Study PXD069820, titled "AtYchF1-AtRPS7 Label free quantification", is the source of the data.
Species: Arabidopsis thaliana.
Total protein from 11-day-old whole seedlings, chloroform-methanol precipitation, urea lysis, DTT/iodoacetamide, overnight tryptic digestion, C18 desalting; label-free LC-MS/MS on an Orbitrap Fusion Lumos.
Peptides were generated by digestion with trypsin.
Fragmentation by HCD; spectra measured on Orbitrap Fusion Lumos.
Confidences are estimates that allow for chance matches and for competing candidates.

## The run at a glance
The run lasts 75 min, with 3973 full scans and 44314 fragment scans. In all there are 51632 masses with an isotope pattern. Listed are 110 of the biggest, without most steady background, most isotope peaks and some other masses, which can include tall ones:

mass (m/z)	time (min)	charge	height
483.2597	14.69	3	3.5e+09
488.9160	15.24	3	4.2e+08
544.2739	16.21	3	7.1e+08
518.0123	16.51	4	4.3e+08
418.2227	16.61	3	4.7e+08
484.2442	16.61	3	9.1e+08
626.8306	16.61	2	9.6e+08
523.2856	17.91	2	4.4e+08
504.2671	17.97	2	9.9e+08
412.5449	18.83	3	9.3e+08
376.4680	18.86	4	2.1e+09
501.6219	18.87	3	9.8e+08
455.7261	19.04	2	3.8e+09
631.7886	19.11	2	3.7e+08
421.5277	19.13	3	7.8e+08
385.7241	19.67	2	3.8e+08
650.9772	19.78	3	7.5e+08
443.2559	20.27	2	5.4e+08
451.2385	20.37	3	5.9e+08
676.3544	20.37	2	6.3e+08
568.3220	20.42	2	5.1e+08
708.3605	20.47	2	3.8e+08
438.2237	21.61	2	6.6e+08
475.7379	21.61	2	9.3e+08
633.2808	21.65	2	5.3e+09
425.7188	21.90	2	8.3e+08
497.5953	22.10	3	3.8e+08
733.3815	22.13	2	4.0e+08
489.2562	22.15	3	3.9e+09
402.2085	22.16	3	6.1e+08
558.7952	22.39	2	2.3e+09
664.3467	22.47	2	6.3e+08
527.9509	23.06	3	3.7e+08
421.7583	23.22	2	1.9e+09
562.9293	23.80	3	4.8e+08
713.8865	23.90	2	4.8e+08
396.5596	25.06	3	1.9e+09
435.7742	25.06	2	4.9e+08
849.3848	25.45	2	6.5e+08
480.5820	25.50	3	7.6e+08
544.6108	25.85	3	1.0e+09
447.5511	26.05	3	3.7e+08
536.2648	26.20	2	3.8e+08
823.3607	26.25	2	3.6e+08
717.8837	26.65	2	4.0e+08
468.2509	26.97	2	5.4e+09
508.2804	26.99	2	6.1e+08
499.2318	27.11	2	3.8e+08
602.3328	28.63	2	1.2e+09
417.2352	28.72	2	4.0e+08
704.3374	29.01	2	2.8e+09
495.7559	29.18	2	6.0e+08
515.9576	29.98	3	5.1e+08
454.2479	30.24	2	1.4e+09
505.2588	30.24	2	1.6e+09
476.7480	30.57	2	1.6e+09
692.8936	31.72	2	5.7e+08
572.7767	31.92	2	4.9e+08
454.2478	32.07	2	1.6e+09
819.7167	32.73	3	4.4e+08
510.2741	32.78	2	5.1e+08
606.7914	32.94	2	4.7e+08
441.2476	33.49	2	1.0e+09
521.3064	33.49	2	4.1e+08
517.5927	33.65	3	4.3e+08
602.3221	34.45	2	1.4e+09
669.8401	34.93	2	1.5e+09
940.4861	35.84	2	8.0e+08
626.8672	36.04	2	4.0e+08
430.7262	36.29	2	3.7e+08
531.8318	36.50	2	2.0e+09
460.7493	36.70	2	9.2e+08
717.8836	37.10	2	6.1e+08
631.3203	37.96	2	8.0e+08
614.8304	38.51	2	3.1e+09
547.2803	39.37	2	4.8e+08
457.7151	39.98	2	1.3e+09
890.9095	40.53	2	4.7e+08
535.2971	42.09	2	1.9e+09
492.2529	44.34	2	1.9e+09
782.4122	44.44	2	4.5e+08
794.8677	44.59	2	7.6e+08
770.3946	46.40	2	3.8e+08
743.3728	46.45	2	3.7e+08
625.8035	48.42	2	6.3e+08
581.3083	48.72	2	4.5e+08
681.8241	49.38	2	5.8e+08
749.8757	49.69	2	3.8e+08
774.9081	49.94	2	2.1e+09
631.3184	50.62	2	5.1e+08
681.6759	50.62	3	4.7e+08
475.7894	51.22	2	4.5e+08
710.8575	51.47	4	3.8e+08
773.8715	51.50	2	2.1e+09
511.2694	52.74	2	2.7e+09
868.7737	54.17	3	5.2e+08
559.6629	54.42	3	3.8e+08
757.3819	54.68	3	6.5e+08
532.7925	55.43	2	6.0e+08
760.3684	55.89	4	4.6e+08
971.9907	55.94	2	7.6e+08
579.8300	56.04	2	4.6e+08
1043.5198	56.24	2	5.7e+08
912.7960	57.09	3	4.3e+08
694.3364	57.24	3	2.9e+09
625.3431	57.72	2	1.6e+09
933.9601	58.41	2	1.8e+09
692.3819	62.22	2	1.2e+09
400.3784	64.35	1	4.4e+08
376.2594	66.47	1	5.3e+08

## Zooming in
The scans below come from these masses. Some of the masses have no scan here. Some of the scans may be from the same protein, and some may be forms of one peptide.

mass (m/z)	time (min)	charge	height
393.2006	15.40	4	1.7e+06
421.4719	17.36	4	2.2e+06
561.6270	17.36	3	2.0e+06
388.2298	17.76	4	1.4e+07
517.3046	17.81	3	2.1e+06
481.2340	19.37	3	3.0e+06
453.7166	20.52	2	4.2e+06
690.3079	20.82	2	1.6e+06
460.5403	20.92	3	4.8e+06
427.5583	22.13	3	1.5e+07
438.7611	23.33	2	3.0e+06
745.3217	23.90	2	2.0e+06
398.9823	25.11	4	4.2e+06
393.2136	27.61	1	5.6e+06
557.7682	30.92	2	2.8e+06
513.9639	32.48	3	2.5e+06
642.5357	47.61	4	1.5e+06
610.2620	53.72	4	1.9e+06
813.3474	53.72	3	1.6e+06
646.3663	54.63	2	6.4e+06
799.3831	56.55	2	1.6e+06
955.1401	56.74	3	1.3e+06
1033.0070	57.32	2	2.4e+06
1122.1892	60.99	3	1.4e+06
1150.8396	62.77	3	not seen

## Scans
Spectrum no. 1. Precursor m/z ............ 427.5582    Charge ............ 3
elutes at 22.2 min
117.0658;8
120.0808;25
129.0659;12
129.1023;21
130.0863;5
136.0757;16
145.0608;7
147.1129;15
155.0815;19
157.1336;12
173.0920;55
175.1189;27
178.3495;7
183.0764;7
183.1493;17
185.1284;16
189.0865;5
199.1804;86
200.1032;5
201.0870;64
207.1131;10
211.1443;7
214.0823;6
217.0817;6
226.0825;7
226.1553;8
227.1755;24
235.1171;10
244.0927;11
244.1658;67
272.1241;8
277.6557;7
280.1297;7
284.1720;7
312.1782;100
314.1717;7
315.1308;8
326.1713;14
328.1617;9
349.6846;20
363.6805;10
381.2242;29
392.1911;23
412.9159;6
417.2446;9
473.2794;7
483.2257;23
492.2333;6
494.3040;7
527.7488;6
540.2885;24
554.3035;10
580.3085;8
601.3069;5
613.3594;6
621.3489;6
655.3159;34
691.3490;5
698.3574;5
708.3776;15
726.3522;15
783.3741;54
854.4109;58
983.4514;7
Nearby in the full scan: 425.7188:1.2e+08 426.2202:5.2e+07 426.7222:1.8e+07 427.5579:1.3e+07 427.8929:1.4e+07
Peptide call: LLAEAGADLDHR
Match confidence: 0.99
Labelled peaks: 129.0659 = int(AG), 157.1336 = int(LA-CO), 173.0920 = int(AE-CO), 175.1189 = y1, 183.0764 = int(AE-H2O), 185.1284 = int(LA), 199.1804 = a2, 200.1032 = int(AGA), 201.0870 = int(AE), 227.1755 = b2, 244.0927 = int(GAD), 272.1241 = int(AEA), 312.1782 = y2, 314.1717 = int(LAE), 315.1308 = int(AGAD), 328.1617 = y5^2+, 363.6805 = y6^2+, 392.1911 = y7^2+, 483.2257 = y9-H2O^2+, 492.2333 = y9^2+, 527.7488 = y10^2+, 540.2885 = y4, 655.3159 = y5, 726.3522 = y6, 783.3741 = y7, 854.4109 = y8, 983.4514 = y9

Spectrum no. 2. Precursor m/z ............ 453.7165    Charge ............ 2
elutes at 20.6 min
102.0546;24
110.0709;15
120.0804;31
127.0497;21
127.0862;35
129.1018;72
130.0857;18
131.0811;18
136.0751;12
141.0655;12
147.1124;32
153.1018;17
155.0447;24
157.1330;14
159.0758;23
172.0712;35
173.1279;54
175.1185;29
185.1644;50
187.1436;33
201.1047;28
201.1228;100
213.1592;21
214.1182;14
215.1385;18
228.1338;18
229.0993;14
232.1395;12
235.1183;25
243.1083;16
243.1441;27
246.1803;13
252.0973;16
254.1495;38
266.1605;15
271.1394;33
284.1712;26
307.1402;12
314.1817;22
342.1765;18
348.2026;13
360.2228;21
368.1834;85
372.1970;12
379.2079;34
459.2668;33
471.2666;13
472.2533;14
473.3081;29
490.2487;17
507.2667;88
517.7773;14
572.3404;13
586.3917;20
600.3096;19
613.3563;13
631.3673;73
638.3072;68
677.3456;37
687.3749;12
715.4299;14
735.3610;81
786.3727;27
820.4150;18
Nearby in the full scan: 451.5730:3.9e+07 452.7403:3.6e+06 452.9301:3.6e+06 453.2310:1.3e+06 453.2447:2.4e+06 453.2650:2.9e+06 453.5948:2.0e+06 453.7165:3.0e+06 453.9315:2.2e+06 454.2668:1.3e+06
Peptide call: GNPMQFGR
Match confidence: 0.99
Labelled peaks: 120.0804 = imm. F, 155.0447 = b2-NH3, 172.0712 = b2, 175.1185 = y1, 232.1395 = y2, 252.0973 = b3-NH3, 368.1834 = y6^2+, 379.2079 = y3, 507.2667 = y4, 638.3072 = y5, 735.3610 = y6

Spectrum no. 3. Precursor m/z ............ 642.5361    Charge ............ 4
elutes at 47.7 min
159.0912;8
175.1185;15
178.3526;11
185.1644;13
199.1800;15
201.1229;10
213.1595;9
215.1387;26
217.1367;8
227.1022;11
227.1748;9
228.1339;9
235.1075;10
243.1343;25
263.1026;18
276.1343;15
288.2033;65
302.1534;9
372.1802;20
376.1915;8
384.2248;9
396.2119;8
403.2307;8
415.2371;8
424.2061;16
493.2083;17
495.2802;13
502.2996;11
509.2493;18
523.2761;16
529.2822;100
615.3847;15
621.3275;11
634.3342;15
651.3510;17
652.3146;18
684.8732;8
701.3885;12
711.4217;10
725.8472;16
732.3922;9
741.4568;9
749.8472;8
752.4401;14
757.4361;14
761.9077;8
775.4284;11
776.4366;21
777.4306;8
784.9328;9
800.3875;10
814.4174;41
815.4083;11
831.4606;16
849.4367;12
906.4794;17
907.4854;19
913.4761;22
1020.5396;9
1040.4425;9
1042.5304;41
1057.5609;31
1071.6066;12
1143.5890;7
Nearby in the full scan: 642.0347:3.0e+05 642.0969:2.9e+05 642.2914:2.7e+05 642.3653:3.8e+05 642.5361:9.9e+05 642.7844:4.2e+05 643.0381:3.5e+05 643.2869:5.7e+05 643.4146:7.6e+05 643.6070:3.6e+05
Peptide call: KNEHMTEDMFC(+57.02)DEFHLVDLR as its M+1 isotope
Match confidence: 0.99
Labelled peaks: 175.1185 = y1, 288.2033 = y2, 403.2307 = y3, 493.2083 = b8^2+, 502.2996 = y4, 509.2493 = b4, 615.3847 = y5, 652.3146 = y10^2+, 725.8472 = y11^2+, 752.4401 = y6, 1143.5890 = y9

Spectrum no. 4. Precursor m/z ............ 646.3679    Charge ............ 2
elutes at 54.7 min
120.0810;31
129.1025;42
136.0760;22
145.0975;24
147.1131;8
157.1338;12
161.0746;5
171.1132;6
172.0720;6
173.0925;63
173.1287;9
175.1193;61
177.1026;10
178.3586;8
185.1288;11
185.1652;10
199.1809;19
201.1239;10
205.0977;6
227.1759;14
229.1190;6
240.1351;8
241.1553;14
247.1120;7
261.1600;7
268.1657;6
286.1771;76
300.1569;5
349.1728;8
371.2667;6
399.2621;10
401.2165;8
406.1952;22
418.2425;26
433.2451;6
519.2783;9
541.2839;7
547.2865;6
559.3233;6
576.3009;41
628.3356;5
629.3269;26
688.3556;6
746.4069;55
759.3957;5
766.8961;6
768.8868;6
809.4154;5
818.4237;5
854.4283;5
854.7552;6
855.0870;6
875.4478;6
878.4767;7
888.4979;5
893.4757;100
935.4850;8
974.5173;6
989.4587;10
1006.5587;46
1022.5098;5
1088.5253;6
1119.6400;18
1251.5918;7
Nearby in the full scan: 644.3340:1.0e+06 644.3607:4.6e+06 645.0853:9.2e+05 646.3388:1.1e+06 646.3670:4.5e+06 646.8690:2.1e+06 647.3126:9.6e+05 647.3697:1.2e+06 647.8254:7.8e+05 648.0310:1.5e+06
Peptide call: TALLFVAGLGSDK
Match confidence: 0.99
Labelled peaks: 120.0810 = imm. F, 129.1025 = y1-H2O, 145.0975 = a2, 147.1131 = y1, 157.1338 = int(AL-CO), 171.1132 = int(VA), 173.0925 = b2, 185.1288 = int(AL), 199.1809 = int(LL-CO), 227.1759 = int(LL), 261.1600 = int(LF), 268.1657 = b3-H2O, 286.1771 = b3, 349.1728 = y3, 371.2667 = a4, 399.2621 = b4, 406.1952 = y4, 519.2783 = y5, 576.3009 = y6, 629.3269 = y7-H2O, 746.4069 = y8, 893.4757 = y9, 1006.5587 = y10, 1119.6400 = y11

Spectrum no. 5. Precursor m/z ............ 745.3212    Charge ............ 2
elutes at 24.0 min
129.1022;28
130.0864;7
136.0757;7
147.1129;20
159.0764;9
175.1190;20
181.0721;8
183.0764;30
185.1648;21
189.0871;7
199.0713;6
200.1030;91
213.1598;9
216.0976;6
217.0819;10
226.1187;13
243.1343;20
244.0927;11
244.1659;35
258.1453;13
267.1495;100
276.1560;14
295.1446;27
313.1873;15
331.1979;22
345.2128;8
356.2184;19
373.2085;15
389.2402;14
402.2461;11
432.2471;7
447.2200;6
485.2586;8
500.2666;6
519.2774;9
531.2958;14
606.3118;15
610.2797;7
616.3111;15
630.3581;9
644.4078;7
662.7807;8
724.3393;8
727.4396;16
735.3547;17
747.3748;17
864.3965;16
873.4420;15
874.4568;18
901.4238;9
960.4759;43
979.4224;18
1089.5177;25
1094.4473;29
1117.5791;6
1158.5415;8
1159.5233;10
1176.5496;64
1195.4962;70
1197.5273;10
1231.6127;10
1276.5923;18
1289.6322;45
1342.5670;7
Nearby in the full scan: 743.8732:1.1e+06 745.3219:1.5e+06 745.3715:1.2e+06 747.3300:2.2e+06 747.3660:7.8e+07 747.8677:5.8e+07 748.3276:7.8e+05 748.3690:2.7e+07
Peptide call: FFTDDEESSSTPK
Match confidence: 0.99
Labelled peaks: 129.1022 = y1-H2O, 130.0864 = y1-NH3, 147.1129 = y1, 244.1659 = y2, 267.1495 = a2, 295.1446 = b2, 345.2128 = y3, 432.2471 = y4, 519.2774 = y5, 606.3118 = y6, 662.7807 = y12-H2O^2+, 735.3547 = y7, 864.3965 = y8, 979.4224 = y9, 1094.4473 = y10, 1195.4962 = y11, 1342.5670 = y12

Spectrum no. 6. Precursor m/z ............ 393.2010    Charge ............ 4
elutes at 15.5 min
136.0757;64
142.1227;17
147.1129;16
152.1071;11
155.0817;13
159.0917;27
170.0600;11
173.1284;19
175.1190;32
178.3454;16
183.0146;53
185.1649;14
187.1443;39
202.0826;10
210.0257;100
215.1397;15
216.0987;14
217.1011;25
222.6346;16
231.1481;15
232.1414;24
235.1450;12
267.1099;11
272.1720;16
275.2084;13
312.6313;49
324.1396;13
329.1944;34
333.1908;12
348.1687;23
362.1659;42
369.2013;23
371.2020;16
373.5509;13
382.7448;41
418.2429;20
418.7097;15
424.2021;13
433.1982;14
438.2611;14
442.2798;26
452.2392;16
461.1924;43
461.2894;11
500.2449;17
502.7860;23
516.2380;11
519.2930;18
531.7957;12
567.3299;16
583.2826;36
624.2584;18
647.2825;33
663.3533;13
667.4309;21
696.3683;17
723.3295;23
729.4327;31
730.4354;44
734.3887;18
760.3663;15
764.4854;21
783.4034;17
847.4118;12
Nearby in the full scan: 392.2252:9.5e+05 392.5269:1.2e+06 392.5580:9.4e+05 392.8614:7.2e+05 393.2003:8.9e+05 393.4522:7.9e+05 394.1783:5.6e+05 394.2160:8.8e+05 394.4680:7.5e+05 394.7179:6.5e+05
Peptide call: HEGHYVIASDWKK
Match confidence: 0.99
Labelled peaks: 136.0757 = imm. Y, 147.1129 = y1, 159.0917 = imm. W, 222.6346 = y3-NH3^2+, 231.1481 = y3^2+, 267.1099 = b2, 275.2084 = y2, 312.6313 = b5^2+, 362.1659 = b6^2+, 418.7097 = b7^2+, 433.1982 = a4, 461.1924 = b4, 461.2894 = y3, 624.2584 = b5, 663.3533 = y5, 723.3295 = b6, 734.3887 = y6
Further peaks fit a co-eluting peptide: LTNSLM(+15.99)MHGR/3 at m/z 392.53, with 175.1190 = y1, 215.1397 = b2, 232.1414 = y2, 369.2013 = y3, 500.2449 = y4, 647.2825 = y5, 760.3663 = y6

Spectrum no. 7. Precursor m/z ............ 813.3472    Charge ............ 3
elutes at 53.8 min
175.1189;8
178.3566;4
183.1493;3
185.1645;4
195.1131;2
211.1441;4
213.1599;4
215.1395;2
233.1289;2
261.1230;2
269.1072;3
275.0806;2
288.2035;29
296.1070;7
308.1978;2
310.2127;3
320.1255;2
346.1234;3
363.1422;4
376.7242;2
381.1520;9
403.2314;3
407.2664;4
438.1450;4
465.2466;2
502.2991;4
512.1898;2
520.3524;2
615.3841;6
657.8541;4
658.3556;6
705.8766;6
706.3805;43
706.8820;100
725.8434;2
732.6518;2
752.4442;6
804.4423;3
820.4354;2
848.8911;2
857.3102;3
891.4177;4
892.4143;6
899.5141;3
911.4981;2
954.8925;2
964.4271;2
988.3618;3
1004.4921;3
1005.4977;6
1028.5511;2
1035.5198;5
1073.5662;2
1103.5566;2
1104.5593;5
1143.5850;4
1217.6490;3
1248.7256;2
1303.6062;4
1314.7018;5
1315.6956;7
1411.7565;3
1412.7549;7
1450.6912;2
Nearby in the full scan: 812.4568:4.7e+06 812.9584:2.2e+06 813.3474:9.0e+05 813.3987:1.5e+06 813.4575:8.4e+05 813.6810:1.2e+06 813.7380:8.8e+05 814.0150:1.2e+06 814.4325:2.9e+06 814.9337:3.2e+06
Peptide call: NEHMTEDMFC(+57.02)DEFHLVDLR
Match confidence: 0.99
Labelled peaks: 175.1189 = y1, 288.2035 = y2, 308.1978 = y5^2+, 346.1234 = int(TED), 363.1422 = b3-H2O, 376.7242 = y6^2+, 381.1520 = b3, 403.2314 = y3, 465.2466 = int(HLVD), 502.2991 = y4, 512.1898 = b4, 615.3841 = y5, 725.8434 = y11^2+, 752.4442 = y6, 857.3102 = b7, 899.5141 = y7, 988.3618 = b8, 1028.5511 = y8, 1143.5850 = y9, 1303.6062 = y10, 1450.6912 = y11

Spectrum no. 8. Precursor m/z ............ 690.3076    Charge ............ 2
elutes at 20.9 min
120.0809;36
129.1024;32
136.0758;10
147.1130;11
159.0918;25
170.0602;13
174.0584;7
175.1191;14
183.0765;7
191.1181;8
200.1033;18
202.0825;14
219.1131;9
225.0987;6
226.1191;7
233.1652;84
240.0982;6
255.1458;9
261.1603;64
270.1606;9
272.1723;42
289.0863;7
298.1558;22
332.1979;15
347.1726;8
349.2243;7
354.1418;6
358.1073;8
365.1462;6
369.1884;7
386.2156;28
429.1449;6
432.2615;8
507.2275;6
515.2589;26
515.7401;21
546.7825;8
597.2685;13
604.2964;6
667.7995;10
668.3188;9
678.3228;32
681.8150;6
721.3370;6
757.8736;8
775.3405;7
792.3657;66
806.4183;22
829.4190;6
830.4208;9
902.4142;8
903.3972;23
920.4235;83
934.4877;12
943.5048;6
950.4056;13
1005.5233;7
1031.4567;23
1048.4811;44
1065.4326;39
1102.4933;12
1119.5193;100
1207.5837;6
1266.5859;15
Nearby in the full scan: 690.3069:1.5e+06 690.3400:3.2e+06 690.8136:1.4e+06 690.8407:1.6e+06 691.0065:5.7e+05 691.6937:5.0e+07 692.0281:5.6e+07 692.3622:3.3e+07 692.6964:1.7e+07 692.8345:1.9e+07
Peptide call: WKDGGDC(+57.02)EWVK
Match confidence: 0.90
Labelled peaks: 129.1024 = y1-H2O, 147.1130 = y1, 159.0918 = imm. W, 298.1558 = b2-NH3, 432.2615 = y3, 597.2685 = y10^2+, 721.3370 = y5, 950.4056 = y8, 1065.4326 = y9

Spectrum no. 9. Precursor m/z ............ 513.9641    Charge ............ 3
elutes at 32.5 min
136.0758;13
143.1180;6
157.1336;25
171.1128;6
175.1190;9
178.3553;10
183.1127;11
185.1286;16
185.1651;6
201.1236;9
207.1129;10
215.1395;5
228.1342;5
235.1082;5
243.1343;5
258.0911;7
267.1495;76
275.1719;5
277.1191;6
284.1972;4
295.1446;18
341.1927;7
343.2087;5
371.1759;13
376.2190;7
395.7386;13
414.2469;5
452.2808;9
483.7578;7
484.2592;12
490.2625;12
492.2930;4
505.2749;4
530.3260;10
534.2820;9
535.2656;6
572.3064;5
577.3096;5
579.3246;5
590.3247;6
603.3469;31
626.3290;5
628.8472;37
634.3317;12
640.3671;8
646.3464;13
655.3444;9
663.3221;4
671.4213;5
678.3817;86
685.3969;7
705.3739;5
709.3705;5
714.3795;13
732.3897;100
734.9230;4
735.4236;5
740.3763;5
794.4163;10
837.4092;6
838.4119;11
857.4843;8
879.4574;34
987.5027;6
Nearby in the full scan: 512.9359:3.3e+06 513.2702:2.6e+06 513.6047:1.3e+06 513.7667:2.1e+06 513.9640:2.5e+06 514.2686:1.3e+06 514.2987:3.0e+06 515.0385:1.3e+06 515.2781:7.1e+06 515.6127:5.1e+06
Peptide call: ALVIRPVQQWSSR
Match confidence: 0.99
Labelled peaks: 157.1336 = a2, 175.1190 = y1, 185.1286 = b2, 284.1972 = b3, 535.2656 = y4, 572.3064 = y9^2+, 628.8472 = y10^2+, 663.3221 = y5, 678.3817 = y11^2+, 734.9230 = y12^2+, 735.4236 = y12^2+ M+1, 987.5027 = y8
Further peaks fit a co-eluting peptide: FFELNTGAK/2 at m/z 513.77, with 275.1719 = y3, 295.1446 = b2, 376.2190 = y4, 490.2625 = y5, 603.3469 = y6, 732.3897 = y7, 879.4574 = y8

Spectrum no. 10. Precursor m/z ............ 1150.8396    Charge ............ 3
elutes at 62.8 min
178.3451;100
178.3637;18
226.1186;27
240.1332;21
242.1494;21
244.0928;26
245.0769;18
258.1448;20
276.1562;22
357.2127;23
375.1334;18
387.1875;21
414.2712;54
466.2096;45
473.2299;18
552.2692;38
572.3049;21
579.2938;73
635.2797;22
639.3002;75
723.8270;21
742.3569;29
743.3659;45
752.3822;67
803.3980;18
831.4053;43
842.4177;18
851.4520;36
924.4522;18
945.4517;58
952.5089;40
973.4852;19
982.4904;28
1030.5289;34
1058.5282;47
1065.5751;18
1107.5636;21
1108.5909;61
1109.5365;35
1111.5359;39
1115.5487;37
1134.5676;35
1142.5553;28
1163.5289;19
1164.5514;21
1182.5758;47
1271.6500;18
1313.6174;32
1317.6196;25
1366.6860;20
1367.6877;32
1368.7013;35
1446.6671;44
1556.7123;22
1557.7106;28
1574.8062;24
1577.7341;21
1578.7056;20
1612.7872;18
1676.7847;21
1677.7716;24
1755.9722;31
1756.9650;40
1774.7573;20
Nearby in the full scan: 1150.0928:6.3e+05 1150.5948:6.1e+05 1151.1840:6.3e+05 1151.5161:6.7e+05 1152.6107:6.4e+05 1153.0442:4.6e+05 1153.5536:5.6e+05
Peptide call: SDFREPVNIGSDEMVSMNEMAEMVLSFEEK
Match confidence: 0.90
Labelled peaks: 244.0928 = int(NE), 245.0769 = int(DE), 258.1448 = y2-H2O, 276.1562 = y2, 375.1334 = int(MNE), 387.1875 = y3-H2O, 473.2299 = b8^2+, 552.2692 = y4, 635.2797 = b5, 639.3002 = y5, 723.8270 = b13^2+, 752.3822 = y6, 831.4053 = b7, 851.4520 = y7, 945.4517 = b8, 982.4904 = y8, 1030.5289 = a9, 1058.5282 = b9, 1111.5359 = y9, 1115.5487 = b10, 1164.5514 = y10-H2O, 1182.5758 = y10, 1313.6174 = y11, 1317.6196 = b12, 1446.6671 = b13, 1556.7123 = y13, 1557.7106 = y13 M+1, 1676.7847 = b15, 1774.7573 = y15

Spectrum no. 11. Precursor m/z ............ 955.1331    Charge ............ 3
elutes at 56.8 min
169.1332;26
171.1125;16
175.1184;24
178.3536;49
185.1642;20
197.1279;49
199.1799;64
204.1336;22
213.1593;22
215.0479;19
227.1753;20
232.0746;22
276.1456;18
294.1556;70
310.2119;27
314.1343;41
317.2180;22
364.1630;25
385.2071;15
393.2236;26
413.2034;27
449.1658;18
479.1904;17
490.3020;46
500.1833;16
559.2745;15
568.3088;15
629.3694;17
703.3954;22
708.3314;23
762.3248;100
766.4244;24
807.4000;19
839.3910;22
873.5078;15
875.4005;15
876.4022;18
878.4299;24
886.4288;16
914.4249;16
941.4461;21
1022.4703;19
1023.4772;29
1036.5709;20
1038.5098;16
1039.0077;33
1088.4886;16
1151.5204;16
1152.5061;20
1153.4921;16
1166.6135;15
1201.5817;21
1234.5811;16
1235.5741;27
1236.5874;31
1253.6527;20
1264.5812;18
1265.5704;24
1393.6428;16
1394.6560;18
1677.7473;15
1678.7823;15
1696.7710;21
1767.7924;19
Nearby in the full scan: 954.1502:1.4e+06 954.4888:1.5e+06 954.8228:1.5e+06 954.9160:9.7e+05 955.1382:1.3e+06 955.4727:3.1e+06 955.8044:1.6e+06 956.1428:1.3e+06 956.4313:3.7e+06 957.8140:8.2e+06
Peptide call: GVHVAEDVAKDYEDGLEYAVAESVIGK
Match confidence: 0.90
Labelled peaks: 204.1336 = y2, 276.1456 = b3-H2O, 294.1556 = b3, 317.2180 = y3, 393.2236 = b4, 703.3954 = y7, 708.3314 = b7, 807.4000 = b8, 873.5078 = y9, 878.4299 = b9, 914.4249 = b17^2+, 1022.4703 = b19-H2O^2+, 1036.5709 = y10, 1265.5704 = b24-NH3^2+

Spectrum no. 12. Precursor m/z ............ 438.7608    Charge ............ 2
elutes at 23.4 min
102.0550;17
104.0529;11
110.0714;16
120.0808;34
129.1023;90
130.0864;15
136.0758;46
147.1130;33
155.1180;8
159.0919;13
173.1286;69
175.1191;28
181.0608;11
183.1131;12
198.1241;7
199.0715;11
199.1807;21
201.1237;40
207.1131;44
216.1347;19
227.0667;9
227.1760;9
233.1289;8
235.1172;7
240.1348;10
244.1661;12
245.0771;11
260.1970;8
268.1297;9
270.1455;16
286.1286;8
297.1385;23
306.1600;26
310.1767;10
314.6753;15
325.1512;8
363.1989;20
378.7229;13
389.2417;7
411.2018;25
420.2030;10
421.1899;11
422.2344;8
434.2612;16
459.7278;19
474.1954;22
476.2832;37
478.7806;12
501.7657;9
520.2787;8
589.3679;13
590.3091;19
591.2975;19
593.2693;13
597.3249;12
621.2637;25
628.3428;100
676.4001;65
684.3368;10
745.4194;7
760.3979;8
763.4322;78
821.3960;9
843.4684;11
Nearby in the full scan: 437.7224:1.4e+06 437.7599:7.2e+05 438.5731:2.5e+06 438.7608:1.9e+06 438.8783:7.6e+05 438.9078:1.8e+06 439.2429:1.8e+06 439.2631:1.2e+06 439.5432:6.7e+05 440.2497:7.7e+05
Peptide call: ISSLLTSR
Match confidence: 0.98
Labelled peaks: 173.1286 = a2, 175.1191 = y1, 183.1131 = b2-H2O, 201.1237 = b2, 270.1455 = b3-H2O, 363.1989 = y3, 476.2832 = y4, 589.3679 = y5, 676.4001 = y6, 745.4194 = y7-H2O, 763.4322 = y7

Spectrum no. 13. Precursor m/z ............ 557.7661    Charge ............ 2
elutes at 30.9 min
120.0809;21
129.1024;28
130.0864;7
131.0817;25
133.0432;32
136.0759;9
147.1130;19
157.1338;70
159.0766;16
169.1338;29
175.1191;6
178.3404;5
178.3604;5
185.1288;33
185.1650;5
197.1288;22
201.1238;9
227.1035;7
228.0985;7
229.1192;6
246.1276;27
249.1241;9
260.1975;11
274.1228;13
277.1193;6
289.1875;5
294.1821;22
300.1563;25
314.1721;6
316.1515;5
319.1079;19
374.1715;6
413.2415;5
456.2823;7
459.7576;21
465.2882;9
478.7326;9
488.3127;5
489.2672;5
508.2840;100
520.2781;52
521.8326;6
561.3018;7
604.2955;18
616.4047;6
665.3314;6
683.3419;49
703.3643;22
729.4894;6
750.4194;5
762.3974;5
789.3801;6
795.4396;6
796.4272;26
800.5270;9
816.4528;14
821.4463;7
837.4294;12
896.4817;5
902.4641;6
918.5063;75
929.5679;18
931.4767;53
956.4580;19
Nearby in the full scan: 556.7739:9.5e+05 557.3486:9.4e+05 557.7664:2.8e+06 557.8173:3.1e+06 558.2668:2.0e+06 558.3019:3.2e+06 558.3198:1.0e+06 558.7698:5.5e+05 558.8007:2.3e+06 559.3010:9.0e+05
Peptide call: SAC(+57.02)IYPEFK
Match confidence: 0.99
Labelled peaks: 120.0809 = imm. F, 129.1024 = y1-H2O, 130.0864 = y1-NH3, 131.0817 = a2, 133.0432 = imm. C(cam), 136.0759 = imm. Y, 147.1130 = y1, 159.0766 = b2, 294.1821 = y2, 319.1079 = b3, 374.1715 = int(PEF), 478.7326 = y7^2+, 520.2781 = y4, 665.3314 = y5-H2O, 683.3419 = y5, 796.4272 = y6, 956.4580 = y7

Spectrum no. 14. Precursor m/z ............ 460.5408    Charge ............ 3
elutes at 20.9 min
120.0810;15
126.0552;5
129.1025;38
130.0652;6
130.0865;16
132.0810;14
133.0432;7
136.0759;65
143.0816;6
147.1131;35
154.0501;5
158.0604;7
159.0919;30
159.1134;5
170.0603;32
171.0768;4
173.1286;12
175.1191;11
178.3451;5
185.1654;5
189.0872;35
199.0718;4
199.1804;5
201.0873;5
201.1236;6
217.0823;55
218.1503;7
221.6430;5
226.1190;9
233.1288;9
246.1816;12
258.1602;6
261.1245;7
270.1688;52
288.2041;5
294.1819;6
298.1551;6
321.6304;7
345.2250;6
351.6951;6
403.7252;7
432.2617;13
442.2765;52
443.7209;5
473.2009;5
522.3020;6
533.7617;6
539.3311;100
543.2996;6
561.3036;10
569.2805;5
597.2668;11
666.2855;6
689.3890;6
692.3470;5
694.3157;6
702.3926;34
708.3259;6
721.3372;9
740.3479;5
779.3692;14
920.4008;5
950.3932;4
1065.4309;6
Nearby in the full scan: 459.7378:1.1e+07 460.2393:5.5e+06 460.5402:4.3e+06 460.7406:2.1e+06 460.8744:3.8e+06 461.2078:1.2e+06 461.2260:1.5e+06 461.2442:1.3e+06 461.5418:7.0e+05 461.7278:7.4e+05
Same neutral mass as scan 8, at another charge and at about the same time. Recurring here: that scan's y1, y3, y5, y9 and y10^2+.
Peptide call: WKDGGDC(+57.02)EWVK
Match confidence: 0.99
Labelled peaks: 129.1025 = y1-H2O, 130.0865 = y1-NH3, 133.0432 = imm. C(cam), 147.1131 = y1, 159.0919 = imm. W, 246.1816 = y2, 298.1551 = b2-NH3, 321.6304 = b6-NH3^2+, 432.2617 = y3, 561.3036 = y4, 597.2668 = y10^2+, 721.3372 = y5, 1065.4309 = y9

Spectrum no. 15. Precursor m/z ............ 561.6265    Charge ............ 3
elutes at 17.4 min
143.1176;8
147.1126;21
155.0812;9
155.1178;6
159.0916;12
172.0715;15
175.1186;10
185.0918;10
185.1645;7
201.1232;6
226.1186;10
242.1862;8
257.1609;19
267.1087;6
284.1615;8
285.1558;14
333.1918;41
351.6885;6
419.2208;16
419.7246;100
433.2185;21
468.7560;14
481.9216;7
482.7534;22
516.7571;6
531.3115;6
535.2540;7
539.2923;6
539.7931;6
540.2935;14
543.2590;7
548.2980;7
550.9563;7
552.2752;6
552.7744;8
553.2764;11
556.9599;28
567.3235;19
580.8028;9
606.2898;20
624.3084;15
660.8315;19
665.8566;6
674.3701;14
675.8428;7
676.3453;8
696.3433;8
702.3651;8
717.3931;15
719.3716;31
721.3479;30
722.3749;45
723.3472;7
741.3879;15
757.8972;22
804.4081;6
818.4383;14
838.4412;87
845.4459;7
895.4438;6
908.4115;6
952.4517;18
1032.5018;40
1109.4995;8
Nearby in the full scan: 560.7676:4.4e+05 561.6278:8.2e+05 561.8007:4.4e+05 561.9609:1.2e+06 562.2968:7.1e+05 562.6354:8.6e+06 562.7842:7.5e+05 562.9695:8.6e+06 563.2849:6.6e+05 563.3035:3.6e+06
Peptide call: LKHEGHYVIASDWK
Match confidence: 0.99
Labelled peaks: 147.1126 = y1, 159.0916 = imm. W, 242.1862 = b2, 333.1918 = y2, 351.6885 = b6^2+, 433.2185 = b7^2+, 482.7534 = b8^2+, 535.2540 = y4, 539.2923 = b9^2+, 539.7931 = b9^2+ M+1, 606.2898 = y5, 674.3701 = a6, 675.8428 = b12^2+, 676.3453 = b12^2+ M+1, 702.3651 = b6, 719.3716 = y6, 721.3479 = y12^2+, 818.4383 = y7

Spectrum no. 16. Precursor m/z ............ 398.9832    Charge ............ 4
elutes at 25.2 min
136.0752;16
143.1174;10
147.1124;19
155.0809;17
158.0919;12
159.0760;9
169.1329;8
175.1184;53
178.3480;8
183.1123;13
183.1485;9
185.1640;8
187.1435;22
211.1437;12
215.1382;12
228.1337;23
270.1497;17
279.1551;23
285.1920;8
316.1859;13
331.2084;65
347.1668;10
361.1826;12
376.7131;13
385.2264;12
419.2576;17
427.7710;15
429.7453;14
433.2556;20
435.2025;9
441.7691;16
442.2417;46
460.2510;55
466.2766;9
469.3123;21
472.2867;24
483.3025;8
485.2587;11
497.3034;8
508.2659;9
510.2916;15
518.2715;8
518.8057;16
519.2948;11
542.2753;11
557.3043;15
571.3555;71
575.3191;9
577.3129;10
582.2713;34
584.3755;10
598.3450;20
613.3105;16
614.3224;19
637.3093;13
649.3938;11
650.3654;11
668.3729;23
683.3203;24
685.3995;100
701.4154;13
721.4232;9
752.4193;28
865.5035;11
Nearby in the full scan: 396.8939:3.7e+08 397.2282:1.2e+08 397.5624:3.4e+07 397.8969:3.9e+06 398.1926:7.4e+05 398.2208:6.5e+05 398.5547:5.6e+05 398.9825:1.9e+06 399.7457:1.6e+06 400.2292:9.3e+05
Peptide call: K(+43.01)LPIHHIPGPEGVR
Match confidence: 0.45
Not ruled out: (+43.01)-KLPIHHIPGPEGVR [0.45]
Too few site-determining ions to place the modification firmly.
Labelled peaks, taking the likeliest candidate: 158.0919 = y1-NH3, 175.1184 = y1, 183.1123 = b3-NH3^2+, 270.1497 = y5-H2O^2+, 279.1551 = y5^2+, 285.1920 = b2, 331.2084 = y3, 376.7131 = b6-NH3^2+, 385.2264 = b6^2+, 433.2556 = b7-NH3^2+, 441.7691 = b7^2+, 442.2417 = y4-H2O, 460.2510 = y4, 485.2587 = int(PIHH), 510.2916 = b9-NH3^2+, 518.8057 = b9^2+, 557.3043 = y5, 598.3450 = int(PIHHI), 614.3224 = y6, 752.4193 = b6-NH3, 865.5035 = b7-NH3

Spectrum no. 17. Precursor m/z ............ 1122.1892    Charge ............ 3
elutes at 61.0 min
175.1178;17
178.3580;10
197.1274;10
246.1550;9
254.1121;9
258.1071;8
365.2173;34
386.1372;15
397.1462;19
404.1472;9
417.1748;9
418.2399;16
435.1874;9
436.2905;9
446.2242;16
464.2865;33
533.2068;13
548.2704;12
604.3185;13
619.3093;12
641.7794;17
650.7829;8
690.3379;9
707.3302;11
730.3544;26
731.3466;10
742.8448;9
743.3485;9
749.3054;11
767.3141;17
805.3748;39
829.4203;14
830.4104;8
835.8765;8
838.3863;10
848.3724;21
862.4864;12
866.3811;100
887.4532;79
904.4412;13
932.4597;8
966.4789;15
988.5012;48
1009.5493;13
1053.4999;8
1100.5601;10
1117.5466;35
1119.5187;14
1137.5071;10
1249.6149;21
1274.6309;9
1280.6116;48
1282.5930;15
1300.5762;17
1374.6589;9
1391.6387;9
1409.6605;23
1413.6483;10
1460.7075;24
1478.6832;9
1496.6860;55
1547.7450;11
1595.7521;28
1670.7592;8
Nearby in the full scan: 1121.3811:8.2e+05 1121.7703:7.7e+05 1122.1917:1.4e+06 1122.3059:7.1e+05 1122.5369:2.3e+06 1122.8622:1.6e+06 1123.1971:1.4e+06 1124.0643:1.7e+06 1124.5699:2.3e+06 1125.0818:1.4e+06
Peptide call: DGHSPSWVPSSYIAADVVSEYETPWWTAAR
Match confidence: 0.99
Labelled peaks: 175.1178 = y1, 197.1274 = int(VP), 246.1550 = y2, 258.1071 = int(AAD), 397.1462 = b4, 418.2399 = y4, 435.1874 = int(PSSY), 548.2704 = int(PSSYI), 604.3185 = y5, 619.3093 = int(PSSYIA), 641.7794 = b12-H2O^2+, 650.7829 = b12^2+, 707.3302 = b13^2+, 742.8448 = b14^2+, 743.3485 = b14^2+ M+1, 749.3054 = b7-H2O, 767.3141 = b7, 835.8765 = b16^2+, 838.3863 = a8, 848.3724 = b8-H2O, 866.3811 = b8, 887.4532 = y7, 988.5012 = y8, 1117.5466 = y9, 1137.5071 = b11, 1280.6116 = y10, 1300.5762 = b12, 1391.6387 = y11-H2O, 1409.6605 = y11, 1413.6483 = b13, 1478.6832 = y12-H2O, 1496.6860 = y12, 1595.7521 = y13, 1670.7592 = b16

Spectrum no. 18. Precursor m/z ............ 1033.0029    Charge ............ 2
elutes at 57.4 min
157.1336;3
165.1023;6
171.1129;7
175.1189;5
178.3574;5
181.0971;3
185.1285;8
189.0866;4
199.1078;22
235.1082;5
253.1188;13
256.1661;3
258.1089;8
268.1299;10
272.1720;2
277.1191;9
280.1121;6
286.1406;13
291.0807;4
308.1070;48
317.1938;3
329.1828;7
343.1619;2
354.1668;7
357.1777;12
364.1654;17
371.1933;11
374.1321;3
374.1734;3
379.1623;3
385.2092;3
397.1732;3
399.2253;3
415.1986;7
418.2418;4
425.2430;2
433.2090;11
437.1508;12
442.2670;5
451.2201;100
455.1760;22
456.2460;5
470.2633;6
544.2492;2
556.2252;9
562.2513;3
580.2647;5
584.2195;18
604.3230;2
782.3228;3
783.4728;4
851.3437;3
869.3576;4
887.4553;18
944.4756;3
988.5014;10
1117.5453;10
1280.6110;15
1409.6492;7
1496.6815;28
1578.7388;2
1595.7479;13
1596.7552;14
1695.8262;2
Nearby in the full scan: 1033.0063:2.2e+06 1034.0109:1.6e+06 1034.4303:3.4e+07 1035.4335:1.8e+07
Against scan 17, this peptide measures about 1299.55 Da lighter. Shared peaks include scan 17's y5, y7, y8, y9, y10, y11, y12 and y13.
Peptide call: IAADVVSEYETPWWTAAR
Match confidence: 0.99
Labelled peaks: 157.1336 = a2, 175.1189 = y1, 185.1285 = b2, 256.1661 = b3, 258.1089 = int(AAD), 286.1406 = int(ADV), 317.1938 = y3, 357.1777 = int(AADV), 371.1933 = b4, 385.2092 = int(ADVV), 418.2418 = y4, 442.2670 = a5, 470.2633 = b5, 604.3230 = y5, 887.4553 = y7, 988.5014 = y8, 1117.5453 = y9, 1280.6110 = y10, 1409.6492 = y11, 1496.6815 = y12, 1578.7388 = y13-NH3, 1595.7479 = y13, 1596.7552 = y13 M+1

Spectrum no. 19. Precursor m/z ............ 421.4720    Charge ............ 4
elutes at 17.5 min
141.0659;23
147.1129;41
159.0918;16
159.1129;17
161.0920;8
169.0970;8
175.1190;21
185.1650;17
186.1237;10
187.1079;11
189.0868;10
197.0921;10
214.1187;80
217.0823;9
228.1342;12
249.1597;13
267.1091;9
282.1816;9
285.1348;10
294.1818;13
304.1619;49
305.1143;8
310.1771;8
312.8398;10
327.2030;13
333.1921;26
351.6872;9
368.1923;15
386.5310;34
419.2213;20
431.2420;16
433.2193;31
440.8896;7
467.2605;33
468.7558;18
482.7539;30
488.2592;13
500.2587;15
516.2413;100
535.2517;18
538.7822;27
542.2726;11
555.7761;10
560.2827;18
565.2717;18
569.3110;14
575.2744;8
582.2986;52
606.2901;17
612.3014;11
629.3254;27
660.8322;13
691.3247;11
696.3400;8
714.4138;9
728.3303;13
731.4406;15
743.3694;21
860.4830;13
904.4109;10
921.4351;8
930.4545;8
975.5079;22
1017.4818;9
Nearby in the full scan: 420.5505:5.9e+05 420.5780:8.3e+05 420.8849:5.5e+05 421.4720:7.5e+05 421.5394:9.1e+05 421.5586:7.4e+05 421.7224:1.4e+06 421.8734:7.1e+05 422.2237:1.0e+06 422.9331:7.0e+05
Same neutral mass as scan 15, in a different charge state and at about the same time. Recurring here: scan 15's b6^2+, b7^2+, b8^2+, y1, y2, y4 and y5.
Peptide call: LKHEGHYVIASDWK
Match confidence: 0.99
Labelled peaks: 147.1129 = y1, 159.0918 = imm. W, 333.1921 = y2, 351.6872 = b6^2+, 433.2193 = b7^2+, 482.7539 = b8^2+, 535.2517 = y4, 606.2901 = y5

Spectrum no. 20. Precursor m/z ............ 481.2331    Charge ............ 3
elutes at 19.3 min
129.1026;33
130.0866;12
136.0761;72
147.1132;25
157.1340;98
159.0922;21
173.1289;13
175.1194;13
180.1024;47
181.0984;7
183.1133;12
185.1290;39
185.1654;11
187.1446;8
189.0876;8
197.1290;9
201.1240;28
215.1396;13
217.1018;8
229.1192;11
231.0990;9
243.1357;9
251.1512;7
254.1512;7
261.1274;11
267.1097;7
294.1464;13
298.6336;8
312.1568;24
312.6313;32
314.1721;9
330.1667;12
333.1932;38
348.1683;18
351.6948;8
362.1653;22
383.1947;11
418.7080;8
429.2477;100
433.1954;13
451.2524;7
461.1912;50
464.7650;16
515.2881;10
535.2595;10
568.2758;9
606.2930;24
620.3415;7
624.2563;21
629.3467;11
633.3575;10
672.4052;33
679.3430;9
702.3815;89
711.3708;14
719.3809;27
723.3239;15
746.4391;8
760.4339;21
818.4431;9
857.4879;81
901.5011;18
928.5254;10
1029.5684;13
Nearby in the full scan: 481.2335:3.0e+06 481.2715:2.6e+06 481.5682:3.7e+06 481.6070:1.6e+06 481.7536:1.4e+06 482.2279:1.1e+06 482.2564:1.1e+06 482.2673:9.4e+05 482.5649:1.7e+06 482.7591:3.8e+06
Compared with scan 6, this peptide measures about 128.10 Da lighter. Recurring here: that scan's b2, b4, b5, b5^2+, b6, b6^2+, b7^2+ and y1. Shifted by that mass: that scan's y3 to 333.1932 (y2 here), y6 to 606.2930 (y5 here).
Peptide call: HEGHYVIASDWK
Match confidence: 0.99
Labelled peaks: 129.1026 = y1-H2O, 130.0866 = y1-NH3, 136.0761 = imm. Y, 147.1132 = y1, 159.0922 = imm. W, 231.0990 = b4^2+, 267.1097 = b2, 312.6313 = b5^2+, 333.1932 = y2, 362.1653 = b6^2+, 418.7080 = b7^2+, 433.1954 = a4, 461.1912 = b4, 606.2930 = y5, 624.2563 = b5, 719.3809 = y6, 723.3239 = b6, 818.4431 = y7
Further peaks fit a co-eluting peptide: AIEVTAPGGGSLNKK/3 at m/z 481.27, with 185.1290 = b2, 314.1721 = b3, 760.4339 = y8, 857.4879 = y9, 928.5254 = y10, 1029.5684 = y11

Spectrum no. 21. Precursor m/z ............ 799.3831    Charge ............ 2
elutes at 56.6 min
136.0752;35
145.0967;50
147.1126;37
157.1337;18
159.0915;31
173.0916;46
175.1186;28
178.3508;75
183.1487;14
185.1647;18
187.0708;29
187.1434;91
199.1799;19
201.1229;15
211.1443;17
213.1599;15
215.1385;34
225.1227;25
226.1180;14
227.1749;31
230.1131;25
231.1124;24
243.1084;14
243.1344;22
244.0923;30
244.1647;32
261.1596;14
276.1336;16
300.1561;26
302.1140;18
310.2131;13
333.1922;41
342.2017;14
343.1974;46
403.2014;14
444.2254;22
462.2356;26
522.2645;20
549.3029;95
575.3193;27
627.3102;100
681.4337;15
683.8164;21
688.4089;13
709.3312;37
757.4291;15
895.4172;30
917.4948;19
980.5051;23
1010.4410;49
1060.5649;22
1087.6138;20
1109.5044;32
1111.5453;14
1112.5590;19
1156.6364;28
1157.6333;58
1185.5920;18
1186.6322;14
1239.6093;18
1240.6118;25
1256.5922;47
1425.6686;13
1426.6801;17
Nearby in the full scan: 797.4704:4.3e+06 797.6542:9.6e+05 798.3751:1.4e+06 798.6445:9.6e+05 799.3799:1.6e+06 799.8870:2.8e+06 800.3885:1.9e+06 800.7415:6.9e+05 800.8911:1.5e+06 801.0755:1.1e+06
Peptide call: TAGEGAMEYLIEWK
Match confidence: 0.99
Labelled peaks: 136.0752 = imm. Y, 145.0967 = a2, 147.1126 = y1, 159.0915 = imm. W, 173.0916 = b2, 230.1131 = b3, 244.0923 = int(GEG), 333.1922 = y2, 444.2254 = y3-H2O, 462.2356 = y3, 575.3193 = y4, 688.4089 = y5, 980.5051 = y7, 1111.5453 = y8, 1239.6093 = y10, 1240.6118 = y10 M+1, 1425.6686 = y12, 1426.6801 = y12 M+1
Further peaks fit a co-eluting peptide: TIQFVDWC(+57.02)PTGFK/2 at m/z 799.89, with 215.1385 = b2, 343.1974 = b3, 549.3029 = y5, 709.3312 = y6, 895.4172 = y7, 1010.4410 = y8, 1109.5044 = y9

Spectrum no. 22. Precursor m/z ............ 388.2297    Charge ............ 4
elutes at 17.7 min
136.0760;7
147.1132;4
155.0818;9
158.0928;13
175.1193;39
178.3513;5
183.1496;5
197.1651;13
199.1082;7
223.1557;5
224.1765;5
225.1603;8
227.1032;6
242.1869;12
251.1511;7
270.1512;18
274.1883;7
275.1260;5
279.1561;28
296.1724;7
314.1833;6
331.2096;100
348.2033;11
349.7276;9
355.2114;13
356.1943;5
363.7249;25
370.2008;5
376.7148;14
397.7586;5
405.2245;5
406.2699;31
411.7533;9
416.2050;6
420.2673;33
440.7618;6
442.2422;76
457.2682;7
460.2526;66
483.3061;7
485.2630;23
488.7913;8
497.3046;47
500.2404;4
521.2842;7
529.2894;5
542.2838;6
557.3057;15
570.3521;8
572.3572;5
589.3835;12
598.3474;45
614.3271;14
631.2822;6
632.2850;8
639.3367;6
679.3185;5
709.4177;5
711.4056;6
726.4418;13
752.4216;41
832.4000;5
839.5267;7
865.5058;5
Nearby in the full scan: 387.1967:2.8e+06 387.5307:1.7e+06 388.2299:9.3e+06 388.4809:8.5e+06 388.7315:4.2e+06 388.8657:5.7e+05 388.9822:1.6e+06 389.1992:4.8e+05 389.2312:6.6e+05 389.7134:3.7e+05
Peptide call: KLPIHHIPGPEGVR
Match confidence: 0.99
Labelled peaks: 155.0818 = int(PG), 158.0928 = y1-NH3, 175.1193 = y1, 199.1082 = int(PE-CO), 223.1557 = int(IH-CO), 224.1765 = b2-H2O, 225.1603 = b2-NH3, 227.1032 = int(PE), 242.1869 = b2, 251.1511 = int(IH), 270.1512 = y5-H2O^2+, 274.1883 = y2, 275.1260 = int(HH), 279.1561 = y5^2+, 314.1833 = y3-NH3, 331.2096 = y3, 348.2033 = int(PIH), 355.2114 = b6-NH3^2+, 356.1943 = y7^2+, 363.7249 = b6^2+, 405.2245 = int(HIPG), 411.7533 = b7-NH3^2+, 420.2673 = b7^2+, 442.2422 = y4-H2O, 460.2526 = y4, 485.2630 = int(PIHH), 488.7913 = b9-NH3^2+, 497.3046 = b9^2+, 557.3057 = y5, 572.3572 = b5-NH3, 589.3835 = b5, 598.3474 = int(PIHHI), 614.3271 = y6, 709.4177 = b6-NH3, 711.4056 = y13^2+, 726.4418 = b6, 839.5267 = b7

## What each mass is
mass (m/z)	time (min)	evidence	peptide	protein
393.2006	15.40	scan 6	HEGHYVIASDWKK	At5g28840
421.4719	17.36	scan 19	LKHEGHYVIASDWK	At5g28840
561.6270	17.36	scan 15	LKHEGHYVIASDWK	At5g28840
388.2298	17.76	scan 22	KLPIHHIPGPEGVR	At5g28840
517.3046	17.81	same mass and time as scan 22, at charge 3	KLPIHHIPGPEGVR	At5g28840
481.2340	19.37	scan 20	HEGHYVIASDWK	At5g28840
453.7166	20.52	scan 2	GNPMQFGR	CAO
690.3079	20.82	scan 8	WKDGGDC(+57.02)EWVK	CAO
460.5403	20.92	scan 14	WKDGGDC(+57.02)EWVK	CAO
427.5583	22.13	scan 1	LLAEAGADLDHR	CAO
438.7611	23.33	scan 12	ISSLLTSR	NUP98A (or a close relative)
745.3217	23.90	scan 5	FFTDDEESSSTPK	NUP98A
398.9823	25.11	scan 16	K(+43.01)LPIHHIPGPEGVR (site uncertain)	At5g28840
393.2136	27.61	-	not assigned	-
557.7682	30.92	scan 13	SAC(+57.02)IYPEFK	At5g28840
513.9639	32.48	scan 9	ALVIRPVQQWSSR	NUP98A
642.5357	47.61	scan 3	KNEHMTEDMFC(+57.02)DEFHLVDLR as its M+1 isotope	At5g28840
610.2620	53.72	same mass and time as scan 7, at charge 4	NEHMTEDMFC(+57.02)DEFHLVDLR	At5g28840
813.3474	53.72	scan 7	NEHMTEDMFC(+57.02)DEFHLVDLR	At5g28840
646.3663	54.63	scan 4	TALLFVAGLGSDK	CAO
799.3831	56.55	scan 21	TAGEGAMEYLIEWK	CAO
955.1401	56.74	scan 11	GVHVAEDVAKDYEDGLEYAVAESVIGK	CAO
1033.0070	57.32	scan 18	IAADVVSEYETPWWTAAR	CAO
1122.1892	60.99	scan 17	DGHSPSWVPSSYIAADVVSEYETPWWTAAR	CAO
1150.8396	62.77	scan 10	SDFREPVNIGSDEMVSMNEMAEMVLSFEEK	At5g28840

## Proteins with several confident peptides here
- Scans 1, 2, 4, 8, 11, 14, 17, 18 and 21: 8 peptides of Signal recognition particle 43 kDa protein, chloroplastic (CAO, O22265). These scans cover residues 94-137, 162-174, 178-189, 244-251 and 291-328 of its 373 residues.
- Scans 3, 6, 7, 10, 13, 15, 16, 19, 20 and 22: 8 peptides of GDP-mannose 3,5-epimerase (At5g28840, Q93VR3). These scans cover residues 47-80, 143-151 and 261-304 of its 377 residues.
- Scans 5, 9 and 12: 3 peptides of Nuclear pore complex protein NUP98A (NUP98A, Q8RY25). These scans cover residues 714-721, 746-758 and 771-783 of its 1041 residues. 1 of the peptides could also come from a close relative.